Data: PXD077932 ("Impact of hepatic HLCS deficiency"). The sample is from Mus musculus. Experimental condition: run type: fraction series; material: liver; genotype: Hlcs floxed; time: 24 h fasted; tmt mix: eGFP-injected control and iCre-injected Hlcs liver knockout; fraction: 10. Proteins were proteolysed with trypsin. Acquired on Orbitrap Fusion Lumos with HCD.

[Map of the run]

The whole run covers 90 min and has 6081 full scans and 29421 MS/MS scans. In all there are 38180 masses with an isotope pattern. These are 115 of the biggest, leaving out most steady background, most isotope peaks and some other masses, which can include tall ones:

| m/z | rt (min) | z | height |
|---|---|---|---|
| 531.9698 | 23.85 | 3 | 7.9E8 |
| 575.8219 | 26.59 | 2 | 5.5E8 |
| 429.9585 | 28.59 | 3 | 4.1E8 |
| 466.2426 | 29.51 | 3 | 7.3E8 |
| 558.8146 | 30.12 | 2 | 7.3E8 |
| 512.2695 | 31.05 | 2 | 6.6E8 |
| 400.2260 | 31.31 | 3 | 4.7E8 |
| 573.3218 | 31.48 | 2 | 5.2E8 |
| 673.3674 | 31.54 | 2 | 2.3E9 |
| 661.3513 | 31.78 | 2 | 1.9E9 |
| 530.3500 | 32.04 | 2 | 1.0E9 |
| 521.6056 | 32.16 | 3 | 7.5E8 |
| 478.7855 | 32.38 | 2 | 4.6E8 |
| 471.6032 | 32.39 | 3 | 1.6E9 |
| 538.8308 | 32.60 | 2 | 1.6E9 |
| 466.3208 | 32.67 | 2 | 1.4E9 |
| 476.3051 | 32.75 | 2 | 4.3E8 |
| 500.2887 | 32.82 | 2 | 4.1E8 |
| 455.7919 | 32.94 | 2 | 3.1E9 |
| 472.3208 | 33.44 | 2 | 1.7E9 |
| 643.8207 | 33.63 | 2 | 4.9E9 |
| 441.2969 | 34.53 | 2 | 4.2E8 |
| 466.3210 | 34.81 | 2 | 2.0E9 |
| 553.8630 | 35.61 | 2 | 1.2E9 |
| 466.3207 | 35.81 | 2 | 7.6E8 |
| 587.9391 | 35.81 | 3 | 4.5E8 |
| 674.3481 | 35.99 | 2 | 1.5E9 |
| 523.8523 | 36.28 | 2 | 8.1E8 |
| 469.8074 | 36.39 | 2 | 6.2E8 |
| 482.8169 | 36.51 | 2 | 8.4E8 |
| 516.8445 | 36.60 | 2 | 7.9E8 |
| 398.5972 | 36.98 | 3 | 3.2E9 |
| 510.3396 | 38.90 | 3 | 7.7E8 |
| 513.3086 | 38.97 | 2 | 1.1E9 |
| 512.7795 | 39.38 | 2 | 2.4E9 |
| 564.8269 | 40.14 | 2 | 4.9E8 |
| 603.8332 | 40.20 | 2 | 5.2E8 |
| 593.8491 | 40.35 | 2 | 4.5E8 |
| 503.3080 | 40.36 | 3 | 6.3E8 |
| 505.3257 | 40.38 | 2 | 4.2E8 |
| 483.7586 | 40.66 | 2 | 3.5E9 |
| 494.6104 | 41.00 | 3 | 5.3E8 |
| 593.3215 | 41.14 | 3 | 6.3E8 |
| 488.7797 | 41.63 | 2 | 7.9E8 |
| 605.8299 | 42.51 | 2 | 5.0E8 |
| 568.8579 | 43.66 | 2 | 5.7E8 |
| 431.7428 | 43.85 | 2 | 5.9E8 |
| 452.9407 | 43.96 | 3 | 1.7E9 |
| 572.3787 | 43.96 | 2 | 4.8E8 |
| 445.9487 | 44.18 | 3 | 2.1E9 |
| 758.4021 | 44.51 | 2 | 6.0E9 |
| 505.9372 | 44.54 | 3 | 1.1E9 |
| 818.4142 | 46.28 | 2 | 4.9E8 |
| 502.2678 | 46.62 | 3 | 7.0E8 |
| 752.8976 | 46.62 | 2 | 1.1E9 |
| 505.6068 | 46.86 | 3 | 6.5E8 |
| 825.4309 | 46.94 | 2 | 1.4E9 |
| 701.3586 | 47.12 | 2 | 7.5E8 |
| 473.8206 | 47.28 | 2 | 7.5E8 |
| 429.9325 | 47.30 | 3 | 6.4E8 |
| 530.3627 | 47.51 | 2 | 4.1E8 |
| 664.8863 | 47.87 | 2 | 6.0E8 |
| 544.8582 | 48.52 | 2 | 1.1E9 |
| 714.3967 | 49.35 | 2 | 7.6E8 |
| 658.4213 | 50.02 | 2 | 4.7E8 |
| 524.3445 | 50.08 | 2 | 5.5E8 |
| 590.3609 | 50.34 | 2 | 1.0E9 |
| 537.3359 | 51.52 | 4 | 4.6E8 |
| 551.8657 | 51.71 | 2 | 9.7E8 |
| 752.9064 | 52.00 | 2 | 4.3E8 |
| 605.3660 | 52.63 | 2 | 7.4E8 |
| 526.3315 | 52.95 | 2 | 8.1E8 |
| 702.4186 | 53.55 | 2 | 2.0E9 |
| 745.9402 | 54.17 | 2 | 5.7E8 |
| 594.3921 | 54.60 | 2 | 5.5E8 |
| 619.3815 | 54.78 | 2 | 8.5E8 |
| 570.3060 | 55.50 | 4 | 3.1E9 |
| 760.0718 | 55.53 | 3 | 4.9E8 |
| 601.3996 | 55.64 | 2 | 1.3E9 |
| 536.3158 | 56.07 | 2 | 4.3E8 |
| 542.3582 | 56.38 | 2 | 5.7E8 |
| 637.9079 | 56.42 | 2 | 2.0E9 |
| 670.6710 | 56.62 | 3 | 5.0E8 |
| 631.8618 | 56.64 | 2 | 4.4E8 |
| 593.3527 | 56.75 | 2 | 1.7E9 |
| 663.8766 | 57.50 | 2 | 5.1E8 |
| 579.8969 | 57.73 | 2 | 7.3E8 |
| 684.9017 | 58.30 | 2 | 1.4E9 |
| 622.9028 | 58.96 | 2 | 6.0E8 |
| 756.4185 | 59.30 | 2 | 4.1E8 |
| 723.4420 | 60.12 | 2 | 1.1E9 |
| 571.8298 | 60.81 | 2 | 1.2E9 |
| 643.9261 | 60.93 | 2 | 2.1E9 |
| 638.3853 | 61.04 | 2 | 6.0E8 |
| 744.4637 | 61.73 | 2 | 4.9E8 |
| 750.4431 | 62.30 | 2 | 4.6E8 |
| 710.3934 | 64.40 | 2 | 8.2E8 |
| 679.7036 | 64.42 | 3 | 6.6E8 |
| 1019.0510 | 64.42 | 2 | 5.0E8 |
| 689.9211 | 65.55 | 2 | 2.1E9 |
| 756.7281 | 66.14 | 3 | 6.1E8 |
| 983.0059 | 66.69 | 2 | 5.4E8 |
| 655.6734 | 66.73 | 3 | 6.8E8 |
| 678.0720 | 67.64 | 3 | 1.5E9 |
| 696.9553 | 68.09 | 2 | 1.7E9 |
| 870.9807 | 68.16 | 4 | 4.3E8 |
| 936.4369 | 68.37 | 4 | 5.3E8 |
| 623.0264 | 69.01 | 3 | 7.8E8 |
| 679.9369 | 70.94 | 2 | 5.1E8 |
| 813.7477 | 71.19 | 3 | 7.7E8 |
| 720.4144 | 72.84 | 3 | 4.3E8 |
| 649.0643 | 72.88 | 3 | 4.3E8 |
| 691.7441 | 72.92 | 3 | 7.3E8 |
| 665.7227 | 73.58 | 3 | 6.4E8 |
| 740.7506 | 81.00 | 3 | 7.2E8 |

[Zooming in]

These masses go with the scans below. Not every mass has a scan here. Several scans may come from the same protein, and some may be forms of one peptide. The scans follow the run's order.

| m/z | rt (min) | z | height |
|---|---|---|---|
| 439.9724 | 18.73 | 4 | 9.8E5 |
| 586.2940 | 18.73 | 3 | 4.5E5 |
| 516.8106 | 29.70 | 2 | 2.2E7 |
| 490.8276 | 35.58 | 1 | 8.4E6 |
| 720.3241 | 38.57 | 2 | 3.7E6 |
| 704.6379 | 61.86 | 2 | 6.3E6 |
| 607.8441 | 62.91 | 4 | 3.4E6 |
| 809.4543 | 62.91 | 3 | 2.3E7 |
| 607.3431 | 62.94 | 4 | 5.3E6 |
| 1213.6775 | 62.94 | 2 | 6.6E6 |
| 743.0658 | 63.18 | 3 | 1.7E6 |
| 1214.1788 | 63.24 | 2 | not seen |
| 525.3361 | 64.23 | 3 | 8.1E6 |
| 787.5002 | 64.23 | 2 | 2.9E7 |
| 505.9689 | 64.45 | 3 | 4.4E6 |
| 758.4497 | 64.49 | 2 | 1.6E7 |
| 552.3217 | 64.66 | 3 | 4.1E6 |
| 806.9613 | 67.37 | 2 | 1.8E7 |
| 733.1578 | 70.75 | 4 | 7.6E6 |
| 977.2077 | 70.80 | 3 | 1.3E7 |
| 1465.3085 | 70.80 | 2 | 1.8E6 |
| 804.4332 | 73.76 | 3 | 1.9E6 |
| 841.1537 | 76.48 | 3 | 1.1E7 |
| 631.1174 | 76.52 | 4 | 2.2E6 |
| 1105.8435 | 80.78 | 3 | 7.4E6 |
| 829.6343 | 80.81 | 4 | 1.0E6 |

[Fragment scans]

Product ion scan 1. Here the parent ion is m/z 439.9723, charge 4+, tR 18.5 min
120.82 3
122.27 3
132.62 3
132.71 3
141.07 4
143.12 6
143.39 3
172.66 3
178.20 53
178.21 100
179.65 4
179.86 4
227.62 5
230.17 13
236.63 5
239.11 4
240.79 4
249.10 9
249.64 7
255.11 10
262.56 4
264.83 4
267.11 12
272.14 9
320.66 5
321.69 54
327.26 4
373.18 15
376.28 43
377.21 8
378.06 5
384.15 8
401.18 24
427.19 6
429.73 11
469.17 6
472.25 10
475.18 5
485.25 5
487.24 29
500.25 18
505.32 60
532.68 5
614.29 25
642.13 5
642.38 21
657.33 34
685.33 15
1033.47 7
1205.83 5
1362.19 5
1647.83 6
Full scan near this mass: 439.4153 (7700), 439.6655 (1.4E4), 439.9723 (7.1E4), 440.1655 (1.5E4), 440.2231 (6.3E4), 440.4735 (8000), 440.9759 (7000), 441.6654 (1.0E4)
Peptide: DREVNAVDSEHEK(+229.16) - 99%
Assignments:
- 505.32: y2
- 321.69: y3²⁺
- 376.28: y1
- 657.33: a6
- 487.24: y6²⁺
- 614.29: b5
- 401.18: b3
- 642.38: y3
- 500.25: b4
- 685.33: b6
- 373.18: a3
- 230.17: whole tag
- 267.11: int EH
- 429.73: y5²⁺
- 255.11: b2-NH3
- 472.25: a4
- 249.10: int EH-H2O
- 272.14: b2
- 377.21: y4-H2O²⁺
- 384.15: b3-NH3
- 469.17: int DSEH
- 239.11: int EH-CO

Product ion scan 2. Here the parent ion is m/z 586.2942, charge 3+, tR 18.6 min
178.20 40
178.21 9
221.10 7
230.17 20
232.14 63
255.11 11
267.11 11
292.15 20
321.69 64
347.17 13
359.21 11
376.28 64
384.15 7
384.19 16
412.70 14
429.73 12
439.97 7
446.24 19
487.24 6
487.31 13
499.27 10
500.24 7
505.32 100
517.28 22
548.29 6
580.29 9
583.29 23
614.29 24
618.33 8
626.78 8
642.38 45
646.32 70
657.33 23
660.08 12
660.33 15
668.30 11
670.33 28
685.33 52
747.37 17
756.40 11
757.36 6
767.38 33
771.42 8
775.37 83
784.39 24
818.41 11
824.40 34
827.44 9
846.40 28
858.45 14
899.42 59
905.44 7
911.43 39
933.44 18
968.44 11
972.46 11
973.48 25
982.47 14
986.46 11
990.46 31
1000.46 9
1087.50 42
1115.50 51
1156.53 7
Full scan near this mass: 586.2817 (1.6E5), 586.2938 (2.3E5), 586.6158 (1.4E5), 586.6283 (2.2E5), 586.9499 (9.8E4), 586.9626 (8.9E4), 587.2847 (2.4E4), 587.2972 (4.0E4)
The same neutral mass as scan 1, in a different charge state and at about the same time. Shared peaks include scan 1's b5, b6, y1, y2, y3, y3²⁺, y5²⁺ and y6²⁺.
Peptide: DREVNAVDSEHEK(+229.16) - 99%
Assignments:
- 505.32: y2
- 376.28: y1
- 321.69: y3²⁺
- 899.42: b8
- 685.33: b6
- 1115.50: b10
- 642.38: y3
- 1087.50: a10
- 973.48: y6
- 784.39: b7
- 614.29: b5
- 657.33: a6
- 230.17: whole tag
- 858.45: y5
- 487.31: y2-H2O
- 429.73: y5²⁺
- 986.46: b9
- 267.11: int EH
- 968.44: b9-H2O
- 255.11: b2-NH3
- 668.30: b6-NH3
- 756.40: a7
- 580.29: precursor-H2O³⁺
- 626.78: b11²⁺
- 771.42: y4
- 500.24: b4
- 384.15: b3-NH3
- 487.24: y6²⁺

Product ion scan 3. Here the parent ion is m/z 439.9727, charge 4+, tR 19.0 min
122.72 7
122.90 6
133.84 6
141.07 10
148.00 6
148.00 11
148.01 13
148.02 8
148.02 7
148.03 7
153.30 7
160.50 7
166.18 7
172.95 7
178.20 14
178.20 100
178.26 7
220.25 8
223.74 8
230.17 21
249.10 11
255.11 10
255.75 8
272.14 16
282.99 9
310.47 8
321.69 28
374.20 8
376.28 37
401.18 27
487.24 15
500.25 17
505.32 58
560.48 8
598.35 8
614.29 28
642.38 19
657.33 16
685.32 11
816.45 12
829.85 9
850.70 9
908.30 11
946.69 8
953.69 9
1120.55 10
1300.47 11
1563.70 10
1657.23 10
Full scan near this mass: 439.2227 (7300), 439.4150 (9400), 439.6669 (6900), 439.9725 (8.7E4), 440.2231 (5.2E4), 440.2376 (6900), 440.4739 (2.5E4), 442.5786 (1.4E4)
Same neutral mass as scan 2, in a different charge state and at about the same time. The peaks in common include that scan's b4, b5, b6, y1, y2, y3, y3²⁺ and y6²⁺.
Peptide: DREVNAVDSEHEK(+229.16) - 99%
Assignments:
- 505.32: y2
- 376.28: y1
- 321.69: y3²⁺
- 614.29: b5
- 401.18: b3
- 230.17: whole tag
- 642.38: y3
- 500.25: b4
- 657.33: a6
- 272.14: b2
- 487.24: y6²⁺
- 685.32: b6
- 255.11: b2-NH3

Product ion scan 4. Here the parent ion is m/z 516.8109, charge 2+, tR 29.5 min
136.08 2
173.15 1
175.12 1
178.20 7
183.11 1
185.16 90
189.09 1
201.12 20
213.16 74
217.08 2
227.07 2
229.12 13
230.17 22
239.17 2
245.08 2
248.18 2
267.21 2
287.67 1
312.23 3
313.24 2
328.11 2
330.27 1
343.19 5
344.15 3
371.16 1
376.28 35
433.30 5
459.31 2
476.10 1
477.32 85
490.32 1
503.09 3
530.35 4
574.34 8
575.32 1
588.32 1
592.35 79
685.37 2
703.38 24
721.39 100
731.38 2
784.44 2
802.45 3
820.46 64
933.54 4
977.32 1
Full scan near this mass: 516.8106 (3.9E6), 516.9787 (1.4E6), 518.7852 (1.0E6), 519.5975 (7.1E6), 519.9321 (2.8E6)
Peptide: VLVEDTK(+229.16) - 99%
Assignments:
- 721.39: y4
- 185.16: a2
- 477.32: y2
- 592.35: y3
- 213.16: b2
- 820.46: y5
- 376.28: y1
- 703.38: y4-H2O
- 230.17: whole tag
- 201.12: int VE-CO
- 229.12: int VE
- 574.34: y3-H2O
- 933.54: y6
- 802.45: y5-H2O
- 312.23: b3
- 344.15: int VED
- 217.08: int DT
- 459.31: y2-H2O
- 227.07: int ED-H2O
- 245.08: int ED
- 189.09: int DT-CO
- 575.32: y3-NH3

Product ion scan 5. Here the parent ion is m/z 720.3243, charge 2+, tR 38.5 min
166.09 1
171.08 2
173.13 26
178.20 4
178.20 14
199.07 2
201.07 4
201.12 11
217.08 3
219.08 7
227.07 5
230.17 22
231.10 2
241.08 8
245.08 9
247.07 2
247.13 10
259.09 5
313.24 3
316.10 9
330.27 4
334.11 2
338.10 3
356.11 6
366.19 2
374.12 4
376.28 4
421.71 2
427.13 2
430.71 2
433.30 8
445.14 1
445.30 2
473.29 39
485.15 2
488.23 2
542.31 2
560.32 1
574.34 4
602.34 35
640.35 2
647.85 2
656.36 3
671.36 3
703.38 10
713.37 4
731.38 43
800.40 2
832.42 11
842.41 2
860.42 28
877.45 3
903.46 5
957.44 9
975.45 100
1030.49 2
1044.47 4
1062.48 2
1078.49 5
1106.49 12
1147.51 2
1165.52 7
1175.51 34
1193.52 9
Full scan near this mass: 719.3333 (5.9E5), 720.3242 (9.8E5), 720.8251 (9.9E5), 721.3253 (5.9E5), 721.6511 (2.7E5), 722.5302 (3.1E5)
Peptide: K(+229.16)DEEEDMSLD - 90%
Assignments:
- 975.45: b6
- 731.38: b4
- 473.29: b2
- 602.34: b3
- 1175.51: b8-H2O
- 860.42: b5
- 173.13: int SL-CO
- 230.17: whole tag
- 1106.49: b7
- 832.42: a5
- 201.12: int SL
- 247.13: y2
- 703.38: a4
- 1193.52: b8
- 245.08: int DE
- 316.10: int DMS-H2O
- 957.44: b6-H2O
- 241.08: int EE-H2O
- 219.08: int MS
- 1165.52: a8
- 356.11: int DEE-H2O
- 259.09: int EE
- 227.07: int DE-H2O
- 1078.49: a7
- 330.27: a1
- 374.12: int DEE
- 201.07: int MS-H2O
- 574.34: a3
- 713.37: b4-H2O
- 217.08: int DE-CO
- 334.11: int DMS
- 445.30: a2
- 488.23: b6²⁺
- 842.41: b5-H2O
- 421.71: b5-H2O²⁺
- 430.71: b5²⁺
- 247.07: int DM
- 231.10: int EE-CO

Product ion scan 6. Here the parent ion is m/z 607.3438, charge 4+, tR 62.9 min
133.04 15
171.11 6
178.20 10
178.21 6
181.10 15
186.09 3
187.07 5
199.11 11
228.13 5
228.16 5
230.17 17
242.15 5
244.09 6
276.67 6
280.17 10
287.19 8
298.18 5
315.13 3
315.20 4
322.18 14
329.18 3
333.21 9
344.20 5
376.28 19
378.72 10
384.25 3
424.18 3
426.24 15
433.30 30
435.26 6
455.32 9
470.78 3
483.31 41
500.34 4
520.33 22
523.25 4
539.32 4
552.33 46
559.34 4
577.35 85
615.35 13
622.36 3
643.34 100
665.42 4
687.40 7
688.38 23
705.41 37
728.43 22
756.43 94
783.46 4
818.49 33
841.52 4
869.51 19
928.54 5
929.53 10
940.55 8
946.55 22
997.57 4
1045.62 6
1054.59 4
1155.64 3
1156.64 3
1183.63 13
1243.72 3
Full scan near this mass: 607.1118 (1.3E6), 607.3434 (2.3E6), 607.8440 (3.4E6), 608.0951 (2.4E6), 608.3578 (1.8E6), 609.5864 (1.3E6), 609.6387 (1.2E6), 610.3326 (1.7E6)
Peptide: (+229.16)-GPVC(+57.02)LLAGGEPTVQLQGSGK(+229.16) - 99%
Assignments:
- 643.34: b4
- 756.43: b5
- 577.35: y4
- 483.31: b3
- 705.41: y5
- 818.49: y6
- 433.30: y2
- 688.38: y5-NH3
- 728.43: a5
- 946.55: y7
- 520.33: y3
- 869.51: b6
- 376.28: y1
- 230.17: whole tag
- 426.24: int PTVQ
- 181.10: int PT-H2O
- 133.04: imm. C(cam)
- 1183.63: b10
- 615.35: a4
- 199.11: int PT
- 280.17: int PTV-H2O
- 929.53: y7-NH3
- 455.32: a3
- 287.19: b1
- 940.55: b7
- 687.40: y5-H2O
- 1045.62: y8
- 171.11: int PT-CO
- 244.09: int GGE
- 344.20: y5-H2O²⁺
- 242.15: int QL
- 298.18: int PTV
- 928.54: y7-H2O
- 228.13: int VQ
- 187.07: int GE
- 539.32: int PTVQL
- 997.57: b8
- 1054.59: b9
- 841.52: a6
- 559.34: y4-H2O
- 1156.64: a10 iso1
- 315.13: int AGGE
- 1155.64: a10
- 622.36: y10²⁺
- 1243.72: y10
- 384.25: b2
- 329.18: int TVQ
- 186.09: int QG

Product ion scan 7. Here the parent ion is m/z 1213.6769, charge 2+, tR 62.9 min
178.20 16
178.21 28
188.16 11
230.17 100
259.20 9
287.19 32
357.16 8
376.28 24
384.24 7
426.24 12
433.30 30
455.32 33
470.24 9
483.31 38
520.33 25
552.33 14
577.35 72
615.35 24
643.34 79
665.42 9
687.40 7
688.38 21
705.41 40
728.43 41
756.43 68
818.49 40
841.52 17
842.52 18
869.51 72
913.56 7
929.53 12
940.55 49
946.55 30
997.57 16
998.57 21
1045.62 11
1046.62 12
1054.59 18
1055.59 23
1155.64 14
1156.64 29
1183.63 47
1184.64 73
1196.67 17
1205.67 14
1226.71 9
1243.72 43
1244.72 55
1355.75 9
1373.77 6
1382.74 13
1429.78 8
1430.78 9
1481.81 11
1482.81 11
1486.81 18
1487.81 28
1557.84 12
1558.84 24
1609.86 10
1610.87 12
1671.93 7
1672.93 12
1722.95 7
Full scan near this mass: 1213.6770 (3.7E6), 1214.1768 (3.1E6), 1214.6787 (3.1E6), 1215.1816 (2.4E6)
The same neutral mass as scan 6, at another charge and at about the same time. The peaks in common include scan 6's y2, y3, y4, y5, y6, y7, y8 and y10.
Peptide: (+229.16)-GPVC(+57.02)LLAGGEPTVQLQGSGK(+229.16) - 99%
Assignments:
- 230.17: whole tag
- 643.34: b4
- 577.35: y4
- 869.51: b6
- 756.43: b5
- 1244.72: y10 iso1
- 940.55: b7
- 1183.63: b10
- 1243.72: y10
- 728.43: a5
- 818.49: y6
- 705.41: y5
- 483.31: b3
- 455.32: a3
- 287.19: b1
- 946.55: y7
- 433.30: y2
- 1487.81: y13 iso1
- 520.33: y3
- 615.35: a4
- 376.28: y1
- 1055.59: b9 iso1
- 688.38: y5-NH3
- 1054.59: b9
- 842.52: a6 iso1
- 1486.81: y13
- 841.52: a6
- 997.57: b8
- 1155.64: a10
- 1557.84: y14
- 1046.62: y8 iso1
- 929.53: y7-NH3
- 426.24: int PTVQ
- 1045.62: y8
- 259.20: a1
- 1430.78: y12 iso1
- 470.24: int PVC(+57.02)L
- 1355.75: y11-NH3
- 1429.78: y12
- 357.16: int PVC(+57.02)
- 687.40: y5-H2O
- 384.24: b2

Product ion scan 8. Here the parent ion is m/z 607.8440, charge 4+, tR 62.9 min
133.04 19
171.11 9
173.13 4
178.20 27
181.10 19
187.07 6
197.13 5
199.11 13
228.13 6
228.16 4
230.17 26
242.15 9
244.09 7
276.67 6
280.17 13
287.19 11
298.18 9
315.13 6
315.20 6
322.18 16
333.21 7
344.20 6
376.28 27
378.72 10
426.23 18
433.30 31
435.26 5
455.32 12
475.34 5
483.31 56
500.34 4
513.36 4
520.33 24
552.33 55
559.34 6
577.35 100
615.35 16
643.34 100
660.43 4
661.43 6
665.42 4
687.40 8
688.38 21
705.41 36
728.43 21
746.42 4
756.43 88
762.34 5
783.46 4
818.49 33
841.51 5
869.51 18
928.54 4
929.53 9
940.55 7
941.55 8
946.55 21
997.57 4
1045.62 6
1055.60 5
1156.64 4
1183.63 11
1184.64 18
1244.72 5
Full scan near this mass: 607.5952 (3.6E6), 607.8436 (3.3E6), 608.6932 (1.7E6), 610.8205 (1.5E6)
Peptide: (+229.16)-GPVC(+57.02)LLAGGEPTVQLQGSGK(+229.16) with an M+2 precursor - 99%
Assignments:
- 643.34: b4
- 577.35: y4
- 756.43: b5
- 483.31: b3
- 705.41: y5
- 818.49: y6
- 433.30: y2
- 376.28: y1
- 230.17: whole tag
- 520.33: y3
- 946.55: y7
- 688.38: y5-NH3
- 728.43: a5
- 181.10: int PT-H2O
- 133.04: imm. C(cam)
- 426.23: int PTVQ
- 869.51: b6
- 1184.64: b10 iso1
- 615.35: a4
- 199.11: int PT
- 280.17: int PTV-H2O
- 455.32: a3
- 1183.63: b10
- 287.19: b1
- 171.11: int PT-CO
- 242.15: int QL
- 298.18: int PTV
- 929.53: y7-NH3
- 941.55: b7 iso1
- 687.40: y5-H2O
- 940.55: b7
- 244.09: int GGE
- 228.13: int VQ
- 1045.62: y8
- 187.07: int GE
- 315.13: int AGGE
- 559.34: y4-H2O
- 344.20: y5-H2O²⁺
- 197.13: int PV
- 841.51: a6
- 997.57: b8
- 928.54: y7-H2O

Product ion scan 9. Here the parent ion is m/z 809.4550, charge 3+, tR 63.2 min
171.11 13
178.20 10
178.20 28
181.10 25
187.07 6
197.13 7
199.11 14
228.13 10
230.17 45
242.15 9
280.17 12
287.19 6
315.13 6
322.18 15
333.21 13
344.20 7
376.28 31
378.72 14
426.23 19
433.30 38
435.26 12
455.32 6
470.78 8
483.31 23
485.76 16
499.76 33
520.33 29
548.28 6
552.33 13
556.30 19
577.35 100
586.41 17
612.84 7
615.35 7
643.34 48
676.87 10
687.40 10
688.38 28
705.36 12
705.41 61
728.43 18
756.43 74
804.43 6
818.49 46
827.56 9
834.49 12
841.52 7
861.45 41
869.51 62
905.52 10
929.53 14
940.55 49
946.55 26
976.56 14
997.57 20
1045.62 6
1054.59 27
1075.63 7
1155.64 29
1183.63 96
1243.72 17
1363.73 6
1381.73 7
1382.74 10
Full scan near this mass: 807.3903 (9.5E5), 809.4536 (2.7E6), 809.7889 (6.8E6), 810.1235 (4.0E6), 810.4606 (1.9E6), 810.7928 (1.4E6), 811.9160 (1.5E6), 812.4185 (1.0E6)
The same neutral mass as scan 6, in a different charge state and at about the same time. Shared peaks include that scan's y2, y3, y4, y5, y6, y7, y8 and y10.
Peptide: (+229.16)-GPVC(+57.02)LLAGGEPTVQLQGSGK(+229.16) - 99%
Assignments:
- 577.35: y4
- 1183.63: b10
- 756.43: b5
- 869.51: b6
- 705.41: y5
- 940.55: b7
- 643.34: b4
- 818.49: y6
- 230.17: whole tag
- 433.30: y2
- 376.28: y1
- 1155.64: a10
- 520.33: y3
- 688.38: y5-NH3
- 1054.59: b9
- 946.55: y7
- 181.10: int PT-H2O
- 483.31: b3
- 997.57: b8
- 426.23: int PTVQ
- 728.43: a5
- 1243.72: y10
- 199.11: int PT
- 929.53: y7-NH3
- 171.11: int PT-CO
- 1382.74: b12 iso1
- 228.13: int VQ
- 687.40: y5-H2O
- 242.15: int QL
- 344.20: y5-H2O²⁺
- 1381.73: b12
- 841.52: a6
- 197.13: int PV
- 615.35: a4
- 315.13: int AGGE
- 1045.62: y8
- 287.19: b1
- 455.32: a3
- 187.07: int GE
- 1363.73: b12-H2O

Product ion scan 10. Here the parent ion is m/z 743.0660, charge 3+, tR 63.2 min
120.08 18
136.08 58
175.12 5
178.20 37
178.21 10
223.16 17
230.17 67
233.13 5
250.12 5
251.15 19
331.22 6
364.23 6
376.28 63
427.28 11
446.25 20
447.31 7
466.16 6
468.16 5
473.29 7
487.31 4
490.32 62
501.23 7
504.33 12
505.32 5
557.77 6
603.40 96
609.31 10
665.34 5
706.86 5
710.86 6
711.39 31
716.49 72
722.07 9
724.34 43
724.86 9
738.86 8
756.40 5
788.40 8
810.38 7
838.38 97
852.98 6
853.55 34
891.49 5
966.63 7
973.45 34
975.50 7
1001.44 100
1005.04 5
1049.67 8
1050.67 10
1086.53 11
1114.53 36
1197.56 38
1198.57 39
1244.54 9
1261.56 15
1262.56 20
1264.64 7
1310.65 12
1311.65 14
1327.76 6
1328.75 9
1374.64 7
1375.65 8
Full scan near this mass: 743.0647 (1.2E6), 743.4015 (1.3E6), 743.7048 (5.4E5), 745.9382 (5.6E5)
Peptide: (+229.16)-TDYDNYIM(+15.99)IHLINK(+229.16) - 99%
Assignments:
- 1001.44: b6
- 838.38: b5
- 603.40: y3
- 716.49: y4
- 230.17: whole tag
- 376.28: y1
- 490.32: y2
- 136.08: imm. Y
- 724.34: b4
- 1198.57: b8-CH4SO iso1
- 1197.56: b8-CH4SO
- 1114.53: b7
- 973.45: a6
- 853.55: y5
- 446.25: b2
- 1262.56: b8 iso1
- 251.15: int IH
- 223.16: int IH-CO
- 1261.56: b8
- 1311.65: b9-CH4SO iso1
- 1310.65: b9-CH4SO
- 427.28: y5²⁺
- 1086.53: a7
- 1050.67: y7-CH4SO iso1
- 609.31: b3
- 1244.54: b8-NH3
- 1049.67: y7-CH4SO
- 1375.65: b9 iso1
- 473.29: y2-NH3
- 966.63: y6
- 810.38: a5
- 1374.64: b9
- 331.22: b1
- 364.23: int IHL

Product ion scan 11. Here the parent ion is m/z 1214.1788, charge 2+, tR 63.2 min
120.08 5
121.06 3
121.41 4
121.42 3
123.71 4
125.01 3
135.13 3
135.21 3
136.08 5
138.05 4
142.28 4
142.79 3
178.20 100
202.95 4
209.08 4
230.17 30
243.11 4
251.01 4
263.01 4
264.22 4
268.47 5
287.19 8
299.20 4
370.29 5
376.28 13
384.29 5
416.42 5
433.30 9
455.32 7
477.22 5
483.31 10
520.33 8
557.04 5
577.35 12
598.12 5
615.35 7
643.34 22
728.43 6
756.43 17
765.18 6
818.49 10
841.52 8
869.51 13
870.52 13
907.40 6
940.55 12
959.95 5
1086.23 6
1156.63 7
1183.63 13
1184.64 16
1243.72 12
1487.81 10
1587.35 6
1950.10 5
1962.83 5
Peptide: (+229.16)-GPVC(+57.02)LLAGGEPTVQLQGSGK(+229.16) with an M+1 precursor - 99%
Assignments:
- 230.17: whole tag
- 643.34: b4
- 756.43: b5
- 1184.64: b10 iso1
- 1183.63: b10
- 870.52: b6 iso1
- 869.51: b6
- 376.28: y1
- 577.35: y4
- 940.55: b7
- 1243.72: y10
- 818.49: y6
- 483.31: b3
- 433.30: y2
- 287.19: b1
- 841.52: a6
- 520.33: y3
- 455.32: a3
- 615.35: a4
- 728.43: a5

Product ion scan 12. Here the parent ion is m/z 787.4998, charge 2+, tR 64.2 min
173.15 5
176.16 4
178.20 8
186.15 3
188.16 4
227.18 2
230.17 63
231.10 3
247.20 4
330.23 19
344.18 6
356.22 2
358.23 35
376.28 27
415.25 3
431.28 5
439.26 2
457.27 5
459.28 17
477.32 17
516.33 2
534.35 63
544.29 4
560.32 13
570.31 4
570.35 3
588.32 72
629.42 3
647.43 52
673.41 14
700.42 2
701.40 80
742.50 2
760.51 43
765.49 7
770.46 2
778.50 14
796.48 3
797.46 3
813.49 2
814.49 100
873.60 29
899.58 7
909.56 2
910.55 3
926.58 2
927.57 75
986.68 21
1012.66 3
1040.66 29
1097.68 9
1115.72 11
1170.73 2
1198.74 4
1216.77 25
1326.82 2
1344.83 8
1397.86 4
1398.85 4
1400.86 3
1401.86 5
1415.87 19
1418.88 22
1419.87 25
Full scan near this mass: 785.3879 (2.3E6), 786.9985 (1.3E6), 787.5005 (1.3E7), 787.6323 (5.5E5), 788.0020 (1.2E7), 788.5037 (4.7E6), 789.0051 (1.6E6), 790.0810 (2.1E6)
Peptide: (+229.16)-QTELLLLGTK(+229.16) - 99%
Assignments:
- 814.49: b5
- 701.40: b4
- 927.57: b6
- 588.32: b3
- 534.35: y3
- 230.17: whole tag
- 647.43: y4
- 760.51: y5
- 358.23: b1
- 873.60: y6
- 1040.66: b7
- 376.28: y1
- 1216.77: y9
- 986.68: y7
- 330.23: a1
- 477.32: y2
- 459.28: b2
- 673.41: a4
- 778.50: precursor-H2O²⁺
- 560.32: a3
- 1115.72: y8
- 1097.68: b8
- 899.58: a6
- 344.18: int TEL
- 457.27: int TELL
- 431.28: a2
- 570.31: b3-H2O
- 231.10: int TE
- 797.46: b5-NH3
- 1012.66: a7
- 796.48: b5-H2O
- 910.55: b6-NH3
- 629.42: y4-H2O
- 516.33: y3-H2O
- 909.56: b6-H2O
- 356.22: int ELL
- 742.50: y5-H2O
- 227.18: int LL

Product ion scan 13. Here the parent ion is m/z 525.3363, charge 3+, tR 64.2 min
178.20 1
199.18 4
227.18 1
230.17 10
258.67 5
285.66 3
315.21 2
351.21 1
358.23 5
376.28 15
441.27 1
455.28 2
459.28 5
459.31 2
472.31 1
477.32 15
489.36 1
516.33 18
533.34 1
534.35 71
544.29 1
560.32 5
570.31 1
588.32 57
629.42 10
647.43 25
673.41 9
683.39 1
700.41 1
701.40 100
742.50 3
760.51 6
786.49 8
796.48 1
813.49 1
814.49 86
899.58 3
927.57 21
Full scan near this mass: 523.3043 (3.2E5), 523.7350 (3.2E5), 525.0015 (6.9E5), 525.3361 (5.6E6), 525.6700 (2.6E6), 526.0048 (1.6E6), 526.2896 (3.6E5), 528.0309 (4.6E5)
Same neutral mass as scan 12, in a different charge state and at about the same time. The peaks in common include scan 12's b4, b5, b6, y1, y2, y3, y4 and y5.
Peptide: (+229.16)-QTELLLLGTK(+229.16) - 99%
Assignments:
- 701.40: b4
- 814.49: b5
- 534.35: y3
- 588.32: b3
- 647.43: y4
- 927.57: b6
- 516.33: y3-H2O
- 376.28: y1
- 477.32: y2
- 230.17: whole tag
- 629.42: y4-H2O
- 673.41: a4
- 786.49: a5
- 760.51: y5
- 358.23: b1
- 258.67: y3-H2O²⁺
- 459.28: b2
- 560.32: a3
- 199.18: int LL-CO
- 742.50: y5-H2O
- 899.58: a6
- 459.31: y2-H2O
- 315.21: y4-H2O²⁺
- 683.39: b4-H2O
- 227.18: int LL
- 570.31: b3-H2O
- 796.48: b5-H2O
- 441.27: b2-H2O

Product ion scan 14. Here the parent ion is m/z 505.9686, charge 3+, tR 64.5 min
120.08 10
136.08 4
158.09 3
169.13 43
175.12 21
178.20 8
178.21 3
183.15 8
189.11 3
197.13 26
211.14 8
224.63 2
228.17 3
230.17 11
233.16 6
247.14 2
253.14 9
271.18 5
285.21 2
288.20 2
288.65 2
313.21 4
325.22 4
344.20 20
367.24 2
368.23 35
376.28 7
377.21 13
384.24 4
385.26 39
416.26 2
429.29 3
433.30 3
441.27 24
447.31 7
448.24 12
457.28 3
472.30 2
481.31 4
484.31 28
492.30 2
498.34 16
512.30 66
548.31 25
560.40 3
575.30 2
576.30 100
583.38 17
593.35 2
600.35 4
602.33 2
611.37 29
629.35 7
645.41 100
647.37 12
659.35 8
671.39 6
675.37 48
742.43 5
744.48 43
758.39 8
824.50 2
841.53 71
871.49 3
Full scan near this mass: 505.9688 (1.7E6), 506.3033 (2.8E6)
Peptide: (+229.16)-M(+15.99)AGAVPVFIPLR - 99%
Assignments:
- 576.30: b4
- 645.41: y5
- 841.53: y7
- 512.30: b4-CH4SO
- 675.37: b5
- 169.13: int VP-CO
- 744.48: y6
- 385.26: y3
- 368.23: y3-NH3
- 611.37: b5-CH4SO
- 197.13: int VP
- 548.31: a4
- 441.27: b3-CH4SO
- 175.12: y1
- 344.20: int PVF
- 498.34: y4
- 377.21: b1
- 647.37: a5
- 448.24: b2
- 230.17: whole tag
- 120.08: imm. F
- 211.14: int IP
- 183.15: int IP-CO
- 271.18: y2-NH3
- 384.24: b2-CH4SO
- 481.31: y4-NH3
- 871.49: b7
- 457.28: int PVFI
- 158.09: y1-NH3
- 288.20: y2
- 367.24: y3-H2O
- 247.14: int VF
- 824.50: y7-NH3

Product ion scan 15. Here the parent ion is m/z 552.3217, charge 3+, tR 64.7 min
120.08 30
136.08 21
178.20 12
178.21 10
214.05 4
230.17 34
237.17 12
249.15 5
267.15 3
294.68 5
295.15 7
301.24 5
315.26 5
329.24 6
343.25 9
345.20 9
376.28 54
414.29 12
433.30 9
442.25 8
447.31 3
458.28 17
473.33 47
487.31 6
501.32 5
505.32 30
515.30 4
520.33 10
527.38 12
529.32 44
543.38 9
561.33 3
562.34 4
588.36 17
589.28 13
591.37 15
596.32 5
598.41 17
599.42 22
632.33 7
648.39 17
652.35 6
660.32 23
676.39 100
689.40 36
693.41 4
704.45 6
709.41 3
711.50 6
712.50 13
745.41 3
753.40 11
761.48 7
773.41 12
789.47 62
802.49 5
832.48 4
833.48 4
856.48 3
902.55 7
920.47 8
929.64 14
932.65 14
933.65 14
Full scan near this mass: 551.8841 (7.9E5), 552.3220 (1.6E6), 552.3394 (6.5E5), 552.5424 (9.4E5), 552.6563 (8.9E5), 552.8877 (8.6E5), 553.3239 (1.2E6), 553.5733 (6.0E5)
Peptide: (+229.16)-VEAFLITM(+15.99)EK(+229.16) - 99%
Assignments:
- 676.39: b4
- 789.47: b5
- 376.28: y1
- 529.32: b3
- 689.40: y4-CH4SO
- 230.17: whole tag
- 505.32: y2
- 120.08: imm. F
- 648.39: a4
- 588.36: y3-CH4SO
- 458.28: b2
- 753.40: y4
- 902.55: b6
- 761.48: a5
- 487.31: y2-H2O
- 329.24: b1
- 652.35: y3
- 501.32: a3
- 301.24: a1
- 802.49: y5-CH4SO
Another precursor seems to contribute: (+229.16)-DPM(+15.99)AIFFTSGTTGYPK(+229.16), charge 4, m/z 552.54; its peaks: b2 442.25, y2 473.33, b3 589.28, b4 660.32, y4 693.41, b5 773.41, b6 920.47

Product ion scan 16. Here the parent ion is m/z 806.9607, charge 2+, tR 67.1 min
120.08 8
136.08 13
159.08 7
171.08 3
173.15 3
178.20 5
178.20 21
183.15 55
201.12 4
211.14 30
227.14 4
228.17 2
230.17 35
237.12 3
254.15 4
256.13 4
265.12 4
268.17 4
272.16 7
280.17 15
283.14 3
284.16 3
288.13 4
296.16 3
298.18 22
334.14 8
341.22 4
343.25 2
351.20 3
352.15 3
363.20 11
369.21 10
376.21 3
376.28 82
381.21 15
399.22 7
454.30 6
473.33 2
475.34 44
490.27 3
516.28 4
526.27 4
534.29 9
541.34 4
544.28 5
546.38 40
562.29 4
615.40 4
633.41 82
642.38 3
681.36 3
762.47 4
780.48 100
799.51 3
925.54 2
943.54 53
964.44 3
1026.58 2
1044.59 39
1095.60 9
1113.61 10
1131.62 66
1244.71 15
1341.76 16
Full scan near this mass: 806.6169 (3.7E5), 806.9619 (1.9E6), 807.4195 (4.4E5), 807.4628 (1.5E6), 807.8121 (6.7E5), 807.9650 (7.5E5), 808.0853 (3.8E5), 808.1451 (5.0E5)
Peptide: none found

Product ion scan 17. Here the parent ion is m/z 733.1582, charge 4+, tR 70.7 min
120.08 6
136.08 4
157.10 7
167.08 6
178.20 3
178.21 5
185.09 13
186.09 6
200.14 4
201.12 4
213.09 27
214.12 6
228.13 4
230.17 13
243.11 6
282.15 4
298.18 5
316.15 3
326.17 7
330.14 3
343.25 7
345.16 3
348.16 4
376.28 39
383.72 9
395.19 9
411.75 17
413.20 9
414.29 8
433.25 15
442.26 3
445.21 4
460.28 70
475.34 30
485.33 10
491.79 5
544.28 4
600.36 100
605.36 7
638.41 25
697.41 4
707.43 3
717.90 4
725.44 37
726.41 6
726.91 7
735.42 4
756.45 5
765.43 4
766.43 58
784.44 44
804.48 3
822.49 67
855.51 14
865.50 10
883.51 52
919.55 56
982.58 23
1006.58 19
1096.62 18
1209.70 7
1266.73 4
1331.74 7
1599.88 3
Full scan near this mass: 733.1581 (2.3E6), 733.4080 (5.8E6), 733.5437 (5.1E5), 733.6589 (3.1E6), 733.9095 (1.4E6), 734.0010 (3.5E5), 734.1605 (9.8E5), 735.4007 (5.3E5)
Peptide: (+229.16)-LAADPSVVNLGQGFPDISPPSYVK(+229.16) - 99%
Assignments:
- 600.36: b4
- 460.28: y6²⁺
- 822.49: y5
- 766.43: b6-H2O
- 919.55: y6
- 883.51: b7
- 784.44: b6
- 376.28: y1
- 725.44: y4
- 475.34: y2
- 213.09: int DP
- 638.41: y3
- 982.58: b8
- 1006.58: y7
- 1096.62: b9
- 411.75: y5²⁺
- 855.51: a7
- 185.09: int PS
- 230.17: whole tag
- 485.33: b3
- 865.50: b7-H2O
- 413.20: int PDIS
- 414.29: b2
- 157.10: int PS-CO
- 1331.74: y10
- 343.25: b1
- 326.17: int PDI
- 1209.70: b10
- 120.08: imm. F
- 186.09: int GQ
- 214.12: int VN
- 243.11: int GQG
- 167.08: int PS-H2O
- 298.18: int ISP
- 756.45: a6
- 282.15: int SPP
- 697.41: b5
- 228.13: int NL
- 445.21: int PPSY
- 200.14: int NL-CO
- 136.08: imm. Y
- 1266.73: b11
- 348.16: int PSY
- 201.12: int IS
- 544.28: int PPSYV
- 707.43: y4-H2O
- 804.48: y5-H2O
- 330.14: int PSY-H2O
- 316.15: int DIS

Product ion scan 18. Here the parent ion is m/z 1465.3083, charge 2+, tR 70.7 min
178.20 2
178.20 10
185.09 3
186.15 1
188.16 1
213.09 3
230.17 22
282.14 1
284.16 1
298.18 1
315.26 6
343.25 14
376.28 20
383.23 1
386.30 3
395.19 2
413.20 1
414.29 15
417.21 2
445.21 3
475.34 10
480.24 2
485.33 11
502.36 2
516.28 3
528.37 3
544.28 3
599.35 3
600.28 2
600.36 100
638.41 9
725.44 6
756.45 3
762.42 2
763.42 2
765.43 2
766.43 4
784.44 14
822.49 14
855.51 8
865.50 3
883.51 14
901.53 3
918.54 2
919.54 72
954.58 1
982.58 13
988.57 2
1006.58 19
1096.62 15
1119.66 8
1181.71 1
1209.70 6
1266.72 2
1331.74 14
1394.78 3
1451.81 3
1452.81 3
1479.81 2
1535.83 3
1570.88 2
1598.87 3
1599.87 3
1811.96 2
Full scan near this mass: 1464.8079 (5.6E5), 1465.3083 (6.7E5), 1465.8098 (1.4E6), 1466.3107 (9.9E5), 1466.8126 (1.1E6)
Same neutral mass as scan 17, in a different charge state and at about the same time. Shared peaks include scan 17's y1, y2, y3, y4, y5, y6, y7 and y10.
Peptide: (+229.16)-LAADPSVVNLGQGFPDISPPSYVK(+229.16) - 99%
Assignments:
- 600.36: b4
- 919.54: y6
- 230.17: whole tag
- 376.28: y1
- 1006.58: y7
- 414.29: b2
- 1096.62: b9
- 883.51: b7
- 1331.74: y10
- 784.44: b6
- 822.49: y5
- 343.25: b1
- 982.58: b8
- 485.33: b3
- 475.34: y2
- 638.41: y3
- 855.51: a7
- 1119.66: y8
- 315.26: a1
- 725.44: y4
- 1209.70: b10
- 766.43: b6-H2O
- 1452.81: b13 iso1
- 544.28: int PPSYV
- 756.45: a6
- 1599.87: b14 iso1
- 445.21: int PPSY
- 865.50: b7-H2O
- 185.09: int PS
- 386.30: a2
- 1451.81: b13
- 901.53: y6-H2O
- 1535.83: y12
- 213.09: int DP
- 1394.78: b12
- 1598.87: b14
- 988.57: y7-H2O
- 1266.72: b11
- 1570.88: a14
- 298.18: int ISP
- 413.20: int PDIS
- 383.23: int PSVV
- 954.58: a8
- 282.14: int SPP
- 1181.71: a10
- 284.16: int PSV

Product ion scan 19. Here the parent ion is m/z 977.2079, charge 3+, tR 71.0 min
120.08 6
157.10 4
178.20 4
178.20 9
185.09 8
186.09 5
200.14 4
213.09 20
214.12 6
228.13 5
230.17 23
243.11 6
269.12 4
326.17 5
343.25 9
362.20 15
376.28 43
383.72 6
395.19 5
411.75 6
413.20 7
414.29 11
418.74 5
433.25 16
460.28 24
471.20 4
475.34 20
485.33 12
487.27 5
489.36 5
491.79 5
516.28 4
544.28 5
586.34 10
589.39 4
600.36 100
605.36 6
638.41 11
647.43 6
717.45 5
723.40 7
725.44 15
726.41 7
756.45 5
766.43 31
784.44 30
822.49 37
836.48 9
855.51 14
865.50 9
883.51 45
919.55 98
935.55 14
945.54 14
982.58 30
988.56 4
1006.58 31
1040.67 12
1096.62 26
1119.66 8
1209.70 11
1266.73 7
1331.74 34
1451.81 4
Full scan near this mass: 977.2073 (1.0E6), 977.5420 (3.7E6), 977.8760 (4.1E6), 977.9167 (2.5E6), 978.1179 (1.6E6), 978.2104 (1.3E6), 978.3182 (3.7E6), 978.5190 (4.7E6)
Same neutral mass as scan 18, at another charge and at about the same time. Shared peaks include that scan's y2, y3, y4, y5, y6, y7, y8 and y10.
Peptide: (+229.16)-LAADPSVVNLGQGFPDISPPSYVK(+229.16) - 99%
Assignments:
- 600.36: b4
- 919.55: y6
- 883.51: b7
- 376.28: y1
- 822.49: y5
- 1331.74: y10
- 1006.58: y7
- 766.43: b6-H2O
- 784.44: b6
- 982.58: b8
- 1096.62: b9
- 460.28: y6²⁺
- 230.17: whole tag
- 213.09: int DP
- 475.34: y2
- 725.44: y4
- 855.51: a7
- 485.33: b3
- 1209.70: b10
- 414.29: b2
- 638.41: y3
- 865.50: b7-H2O
- 343.25: b1
- 1119.66: y8
- 185.09: int PS
- 413.20: int PDIS
- 1266.73: b11
- 243.11: int GQG
- 120.08: imm. F
- 214.12: int VN
- 411.75: y5²⁺
- 228.13: int NL
- 186.09: int GQ
- 326.17: int PDI
- 756.45: a6
- 544.28: int PPSYV
- 157.10: int PS-CO
- 1451.81: b13
- 988.56: y7-H2O
- 200.14: int NL-CO

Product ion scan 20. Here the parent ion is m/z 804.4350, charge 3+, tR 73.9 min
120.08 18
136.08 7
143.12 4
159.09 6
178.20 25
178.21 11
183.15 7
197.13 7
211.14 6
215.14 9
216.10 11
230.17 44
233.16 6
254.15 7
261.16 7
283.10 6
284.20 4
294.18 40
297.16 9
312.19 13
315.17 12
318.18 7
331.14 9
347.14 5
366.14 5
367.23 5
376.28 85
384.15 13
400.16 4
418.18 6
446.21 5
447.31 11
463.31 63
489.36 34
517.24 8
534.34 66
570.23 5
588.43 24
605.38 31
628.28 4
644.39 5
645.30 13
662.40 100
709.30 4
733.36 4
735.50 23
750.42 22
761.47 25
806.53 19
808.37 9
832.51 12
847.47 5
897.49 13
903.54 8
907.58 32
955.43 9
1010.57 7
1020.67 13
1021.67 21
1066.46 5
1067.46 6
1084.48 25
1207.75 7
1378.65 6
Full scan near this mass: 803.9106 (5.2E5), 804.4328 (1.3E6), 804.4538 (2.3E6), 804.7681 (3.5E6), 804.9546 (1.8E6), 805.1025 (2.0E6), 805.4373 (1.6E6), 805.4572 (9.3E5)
Peptide: VSQMAQYFEPLTLAAVGAASK(+229.16) - 99%
Assignments:
- 662.40: y5
- 376.28: y1
- 534.34: y3
- 463.31: y2
- 230.17: whole tag
- 294.18: int PLT-H2O
- 605.38: y4
- 761.47: y6
- 1084.48: b9
- 120.08: imm. F
- 312.19: int PLT
- 645.30: b6
- 315.17: b3
- 832.51: y7
- 216.10: int SQ
- 215.14: int LT
- 955.43: b8
- 808.37: b7
- 331.14: int QMA
- 297.16: b3-H2O
- 903.54: y8
- 517.24: b5
- 183.15: int PL-CO
- 197.13: int LT-H2O
- 136.08: imm. Y
- 211.14: int PL
- 1067.46: b9-NH3
- 418.18: int SQMA
- 1066.46: b9-H2O
- 446.21: b4
- 347.14: int SQM
- 644.39: y5-H2O
- 628.28: b6-NH3

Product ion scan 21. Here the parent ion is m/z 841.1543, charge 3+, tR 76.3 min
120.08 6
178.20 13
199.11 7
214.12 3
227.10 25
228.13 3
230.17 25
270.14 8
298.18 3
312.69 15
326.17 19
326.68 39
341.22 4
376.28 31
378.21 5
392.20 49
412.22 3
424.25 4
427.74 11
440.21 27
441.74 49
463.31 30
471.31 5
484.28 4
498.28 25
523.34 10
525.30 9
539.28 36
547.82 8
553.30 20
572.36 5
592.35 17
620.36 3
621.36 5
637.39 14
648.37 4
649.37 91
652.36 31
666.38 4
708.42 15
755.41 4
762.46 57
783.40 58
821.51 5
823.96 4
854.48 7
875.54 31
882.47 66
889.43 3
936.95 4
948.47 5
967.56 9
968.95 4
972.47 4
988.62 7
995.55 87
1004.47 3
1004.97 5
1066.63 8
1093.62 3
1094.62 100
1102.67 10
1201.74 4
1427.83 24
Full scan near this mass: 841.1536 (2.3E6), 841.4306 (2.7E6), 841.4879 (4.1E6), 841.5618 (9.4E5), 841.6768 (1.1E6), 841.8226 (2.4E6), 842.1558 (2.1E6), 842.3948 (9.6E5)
Peptide: (+229.16)-GHDIMVLVPEVNLLLGESK(+229.16) - 99%
Assignments:
- 1094.62: b8
- 649.37: y4
- 995.55: b7
- 882.47: b6
- 783.40: b5
- 762.46: y5
- 441.74: b6²⁺
- 392.20: b5²⁺
- 326.68: b4²⁺
- 539.28: b3
- 875.54: y6
- 652.36: b4
- 376.28: y1
- 463.31: y2
- 440.21: int PEVN
- 498.28: b7²⁺
- 230.17: whole tag
- 227.10: int PE
- 1427.83: y11
- 553.30: int PEVNL
- 326.17: int VPE
- 592.35: y3
- 1102.67: y8
- 967.56: a7
- 1066.63: a8
- 547.82: b8²⁺
- 270.14: b3²⁺
- 988.62: y7
- 854.48: a6
- 199.11: int PE-CO
- 424.25: b2
- 755.41: a5
- 341.22: int NLL
- 823.96: b13²⁺
- 1201.74: y9
- 666.38: int PEVNLL
- 228.13: int NL
- 214.12: int VN

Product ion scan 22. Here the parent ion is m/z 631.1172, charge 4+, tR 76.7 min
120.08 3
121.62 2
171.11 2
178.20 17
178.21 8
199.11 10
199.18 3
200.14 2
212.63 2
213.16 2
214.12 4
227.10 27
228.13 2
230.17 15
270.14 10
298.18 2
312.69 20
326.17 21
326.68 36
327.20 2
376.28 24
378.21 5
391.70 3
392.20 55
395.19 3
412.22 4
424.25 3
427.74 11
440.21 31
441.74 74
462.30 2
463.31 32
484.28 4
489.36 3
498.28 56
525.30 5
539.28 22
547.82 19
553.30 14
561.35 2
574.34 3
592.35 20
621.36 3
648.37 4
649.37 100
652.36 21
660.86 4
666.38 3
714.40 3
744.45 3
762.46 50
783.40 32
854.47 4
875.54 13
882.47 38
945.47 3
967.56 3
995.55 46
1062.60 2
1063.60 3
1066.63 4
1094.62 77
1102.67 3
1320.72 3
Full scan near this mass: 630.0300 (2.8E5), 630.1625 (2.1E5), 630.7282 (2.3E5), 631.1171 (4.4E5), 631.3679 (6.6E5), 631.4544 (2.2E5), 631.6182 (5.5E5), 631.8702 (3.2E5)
Same neutral mass as scan 21, in a different charge state and at about the same time. Shared peaks include that scan's b8²⁺, y1, y2, y3, y4, y5, y6 and y8.
Peptide: (+229.16)-GHDIMVLVPEVNLLLGESK(+229.16) - 99%
Assignments:
- 649.37: y4
- 1094.62: b8
- 441.74: b6²⁺
- 498.28: b7²⁺
- 392.20: b5²⁺
- 762.46: y5
- 995.55: b7
- 882.47: b6
- 326.68: b4²⁺
- 463.31: y2
- 783.40: b5
- 440.21: int PEVN
- 227.10: int PE
- 376.28: y1
- 539.28: b3
- 652.36: b4
- 326.17: int VPE
- 592.35: y3
- 547.82: b8²⁺
- 230.17: whole tag
- 553.30: int PEVNL
- 875.54: y6
- 270.14: b3²⁺
- 199.11: int PE-CO
- 525.30: y17⁴⁺
- 660.86: b10²⁺
- 1066.63: a8
- 214.12: int VN
- 854.47: a6
- 666.38: int PEVNLL
- 1320.72: b10
- 967.56: a7
- 1102.67: y8
- 574.34: y3-H2O
- 744.45: y5-H2O
- 424.25: b2
- 200.14: int NL-CO
- 228.13: int NL
- 327.20: int VNL
- 213.16: int VL
- 212.63: b2²⁺
- 171.11: int LG

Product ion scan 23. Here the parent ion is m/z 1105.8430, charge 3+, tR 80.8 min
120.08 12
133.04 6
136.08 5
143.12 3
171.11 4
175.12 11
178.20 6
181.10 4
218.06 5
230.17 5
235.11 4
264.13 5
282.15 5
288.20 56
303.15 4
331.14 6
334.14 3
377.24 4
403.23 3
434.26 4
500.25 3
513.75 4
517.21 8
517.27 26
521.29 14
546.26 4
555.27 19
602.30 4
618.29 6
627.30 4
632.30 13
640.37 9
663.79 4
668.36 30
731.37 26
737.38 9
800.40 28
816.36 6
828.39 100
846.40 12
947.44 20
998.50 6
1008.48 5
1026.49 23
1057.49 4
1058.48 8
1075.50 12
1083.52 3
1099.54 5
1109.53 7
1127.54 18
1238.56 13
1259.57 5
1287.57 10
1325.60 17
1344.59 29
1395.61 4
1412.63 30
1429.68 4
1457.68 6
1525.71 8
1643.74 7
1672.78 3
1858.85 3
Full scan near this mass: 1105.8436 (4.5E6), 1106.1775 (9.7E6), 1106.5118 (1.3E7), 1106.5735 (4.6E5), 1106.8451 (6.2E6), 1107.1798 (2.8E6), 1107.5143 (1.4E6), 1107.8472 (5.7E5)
Peptide: (+229.16)-FGSFC(+57.02)PTTC(+57.02)GIADFLSSYQTDVDNDLR - 99%
Assignments:
- 828.39: b5
- 288.20: y2
- 1412.63: y12
- 668.36: b4
- 1344.59: b10
- 800.40: a5
- 731.37: y6
- 517.27: y4
- 1026.49: b7
- 947.44: y8
- 1127.54: b8
- 1325.60: y11
- 521.29: b3
- 1238.56: y10
- 632.30: y5
- 120.08: imm. F
- 846.40: y7
- 1075.50: y9
- 175.12: y1
- 1287.57: b9
- 640.37: a4
- 1525.71: y13
- 1058.48: y9-NH3
- 517.21: int PTTC(+57.02)G
- 1643.74: b13
- 1109.53: b8-H2O
- 1457.68: b11
- 331.14: int C(+57.02)GI
- 133.04: imm. C(cam)
- 998.50: a7
- 1008.48: b7-H2O
- 218.06: int C(+57.02)G
- 1099.54: a8
- 230.17: whole tag
- 136.08: imm. Y
- 1259.57: a9
- 171.11: int GI
- 1395.61: y12-NH3
- 1429.68: a11
- 434.26: b2
- 235.11: int SF
- 377.24: b1
- 1057.49: y9-H2O
- 1672.78: y14
- 500.25: y4-NH3
- 334.14: int ADF
- 143.12: int GI-CO
- 403.23: y3
- 1858.85: y16

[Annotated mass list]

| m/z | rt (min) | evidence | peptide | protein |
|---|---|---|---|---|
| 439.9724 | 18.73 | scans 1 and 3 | DREVNAVDSEHEK(+229.16) | Ide |
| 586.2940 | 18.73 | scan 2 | DREVNAVDSEHEK(+229.16) | Ide |
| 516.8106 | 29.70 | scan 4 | VLVEDTK(+229.16) | Tln1 |
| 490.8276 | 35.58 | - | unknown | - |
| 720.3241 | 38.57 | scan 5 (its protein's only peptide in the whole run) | K(+229.16)DEEEDMSLD | Adrm1 (rests on one peptide) |
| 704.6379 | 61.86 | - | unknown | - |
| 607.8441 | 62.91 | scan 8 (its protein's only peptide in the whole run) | (+229.16)-GPVC(+57.02)LLAGGEPTVQLQGSGK(+229.16) with an M+2 precursor | Glyctk (rests on one peptide) |
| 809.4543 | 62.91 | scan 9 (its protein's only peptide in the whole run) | (+229.16)-GPVC(+57.02)LLAGGEPTVQLQGSGK(+229.16) | Glyctk (rests on one peptide) |
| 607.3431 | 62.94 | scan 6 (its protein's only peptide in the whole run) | (+229.16)-GPVC(+57.02)LLAGGEPTVQLQGSGK(+229.16) | Glyctk (rests on one peptide) |
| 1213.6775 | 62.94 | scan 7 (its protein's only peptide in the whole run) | (+229.16)-GPVC(+57.02)LLAGGEPTVQLQGSGK(+229.16) | Glyctk (rests on one peptide) |
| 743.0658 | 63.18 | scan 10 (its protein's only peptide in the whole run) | (+229.16)-TDYDNYIM(+15.99)IHLINK(+229.16) | Mup20 (or a close relative) (rests on one peptide) |
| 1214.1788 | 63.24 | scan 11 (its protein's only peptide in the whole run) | (+229.16)-GPVC(+57.02)LLAGGEPTVQLQGSGK(+229.16) with an M+1 precursor | Glyctk (rests on one peptide) |
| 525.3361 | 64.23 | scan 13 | (+229.16)-QTELLLLGTK(+229.16) | Pipox |
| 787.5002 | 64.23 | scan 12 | (+229.16)-QTELLLLGTK(+229.16) | Pipox |
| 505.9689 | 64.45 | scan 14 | (+229.16)-M(+15.99)AGAVPVFIPLR | Kyat3 |
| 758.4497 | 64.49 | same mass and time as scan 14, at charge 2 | (+229.16)-M(+15.99)AGAVPVFIPLR | Kyat3 |
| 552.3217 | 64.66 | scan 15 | (+229.16)-VEAFLITM(+15.99)EK(+229.16) | Ide |
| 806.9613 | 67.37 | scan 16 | unknown | - |
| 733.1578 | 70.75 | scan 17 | (+229.16)-LAADPSVVNLGQGFPDISPPSYVK(+229.16) | Kyat3 |
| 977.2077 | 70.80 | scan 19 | (+229.16)-LAADPSVVNLGQGFPDISPPSYVK(+229.16) | Kyat3 |
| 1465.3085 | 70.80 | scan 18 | (+229.16)-LAADPSVVNLGQGFPDISPPSYVK(+229.16) | Kyat3 |
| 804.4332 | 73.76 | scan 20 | VSQMAQYFEPLTLAAVGAASK(+229.16) | Tln1 |
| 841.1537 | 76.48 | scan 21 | (+229.16)-GHDIMVLVPEVNLLLGESK(+229.16) | Ugt1a6 |
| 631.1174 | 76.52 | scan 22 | (+229.16)-GHDIMVLVPEVNLLLGESK(+229.16) | Ugt1a6 |
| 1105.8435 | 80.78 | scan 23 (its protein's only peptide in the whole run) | (+229.16)-FGSFC(+57.02)PTTC(+57.02)GIADFLSSYQTDVDNDLR | Fgg (rests on one peptide) |
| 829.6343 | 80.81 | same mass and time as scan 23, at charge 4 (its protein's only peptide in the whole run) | (+229.16)-FGSFC(+57.02)PTTC(+57.02)GIADFLSSYQTDVDNDLR | Fgg (rests on one peptide) |

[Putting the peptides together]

- Scans 1, 2, 3 and 15: 2 peptides of Insulin-degrading enzyme (Ide, Q9JHR7). These scans cover residues 180-192 and 863-872 of its 1019 residues.
- Scans 4 and 20: 2 peptides of Talin-1 (Tln1, P26039). These scans cover residues 1731-1751 and 2025-2031 of its 2541 residues.
- Scans 14, 17, 18 and 19: 2 peptides of Kynurenine--oxoglutarate transaminase 3 (Kyat3, Q71RI9). These scans cover residues 60-83 and 169-180 of its 455 residues.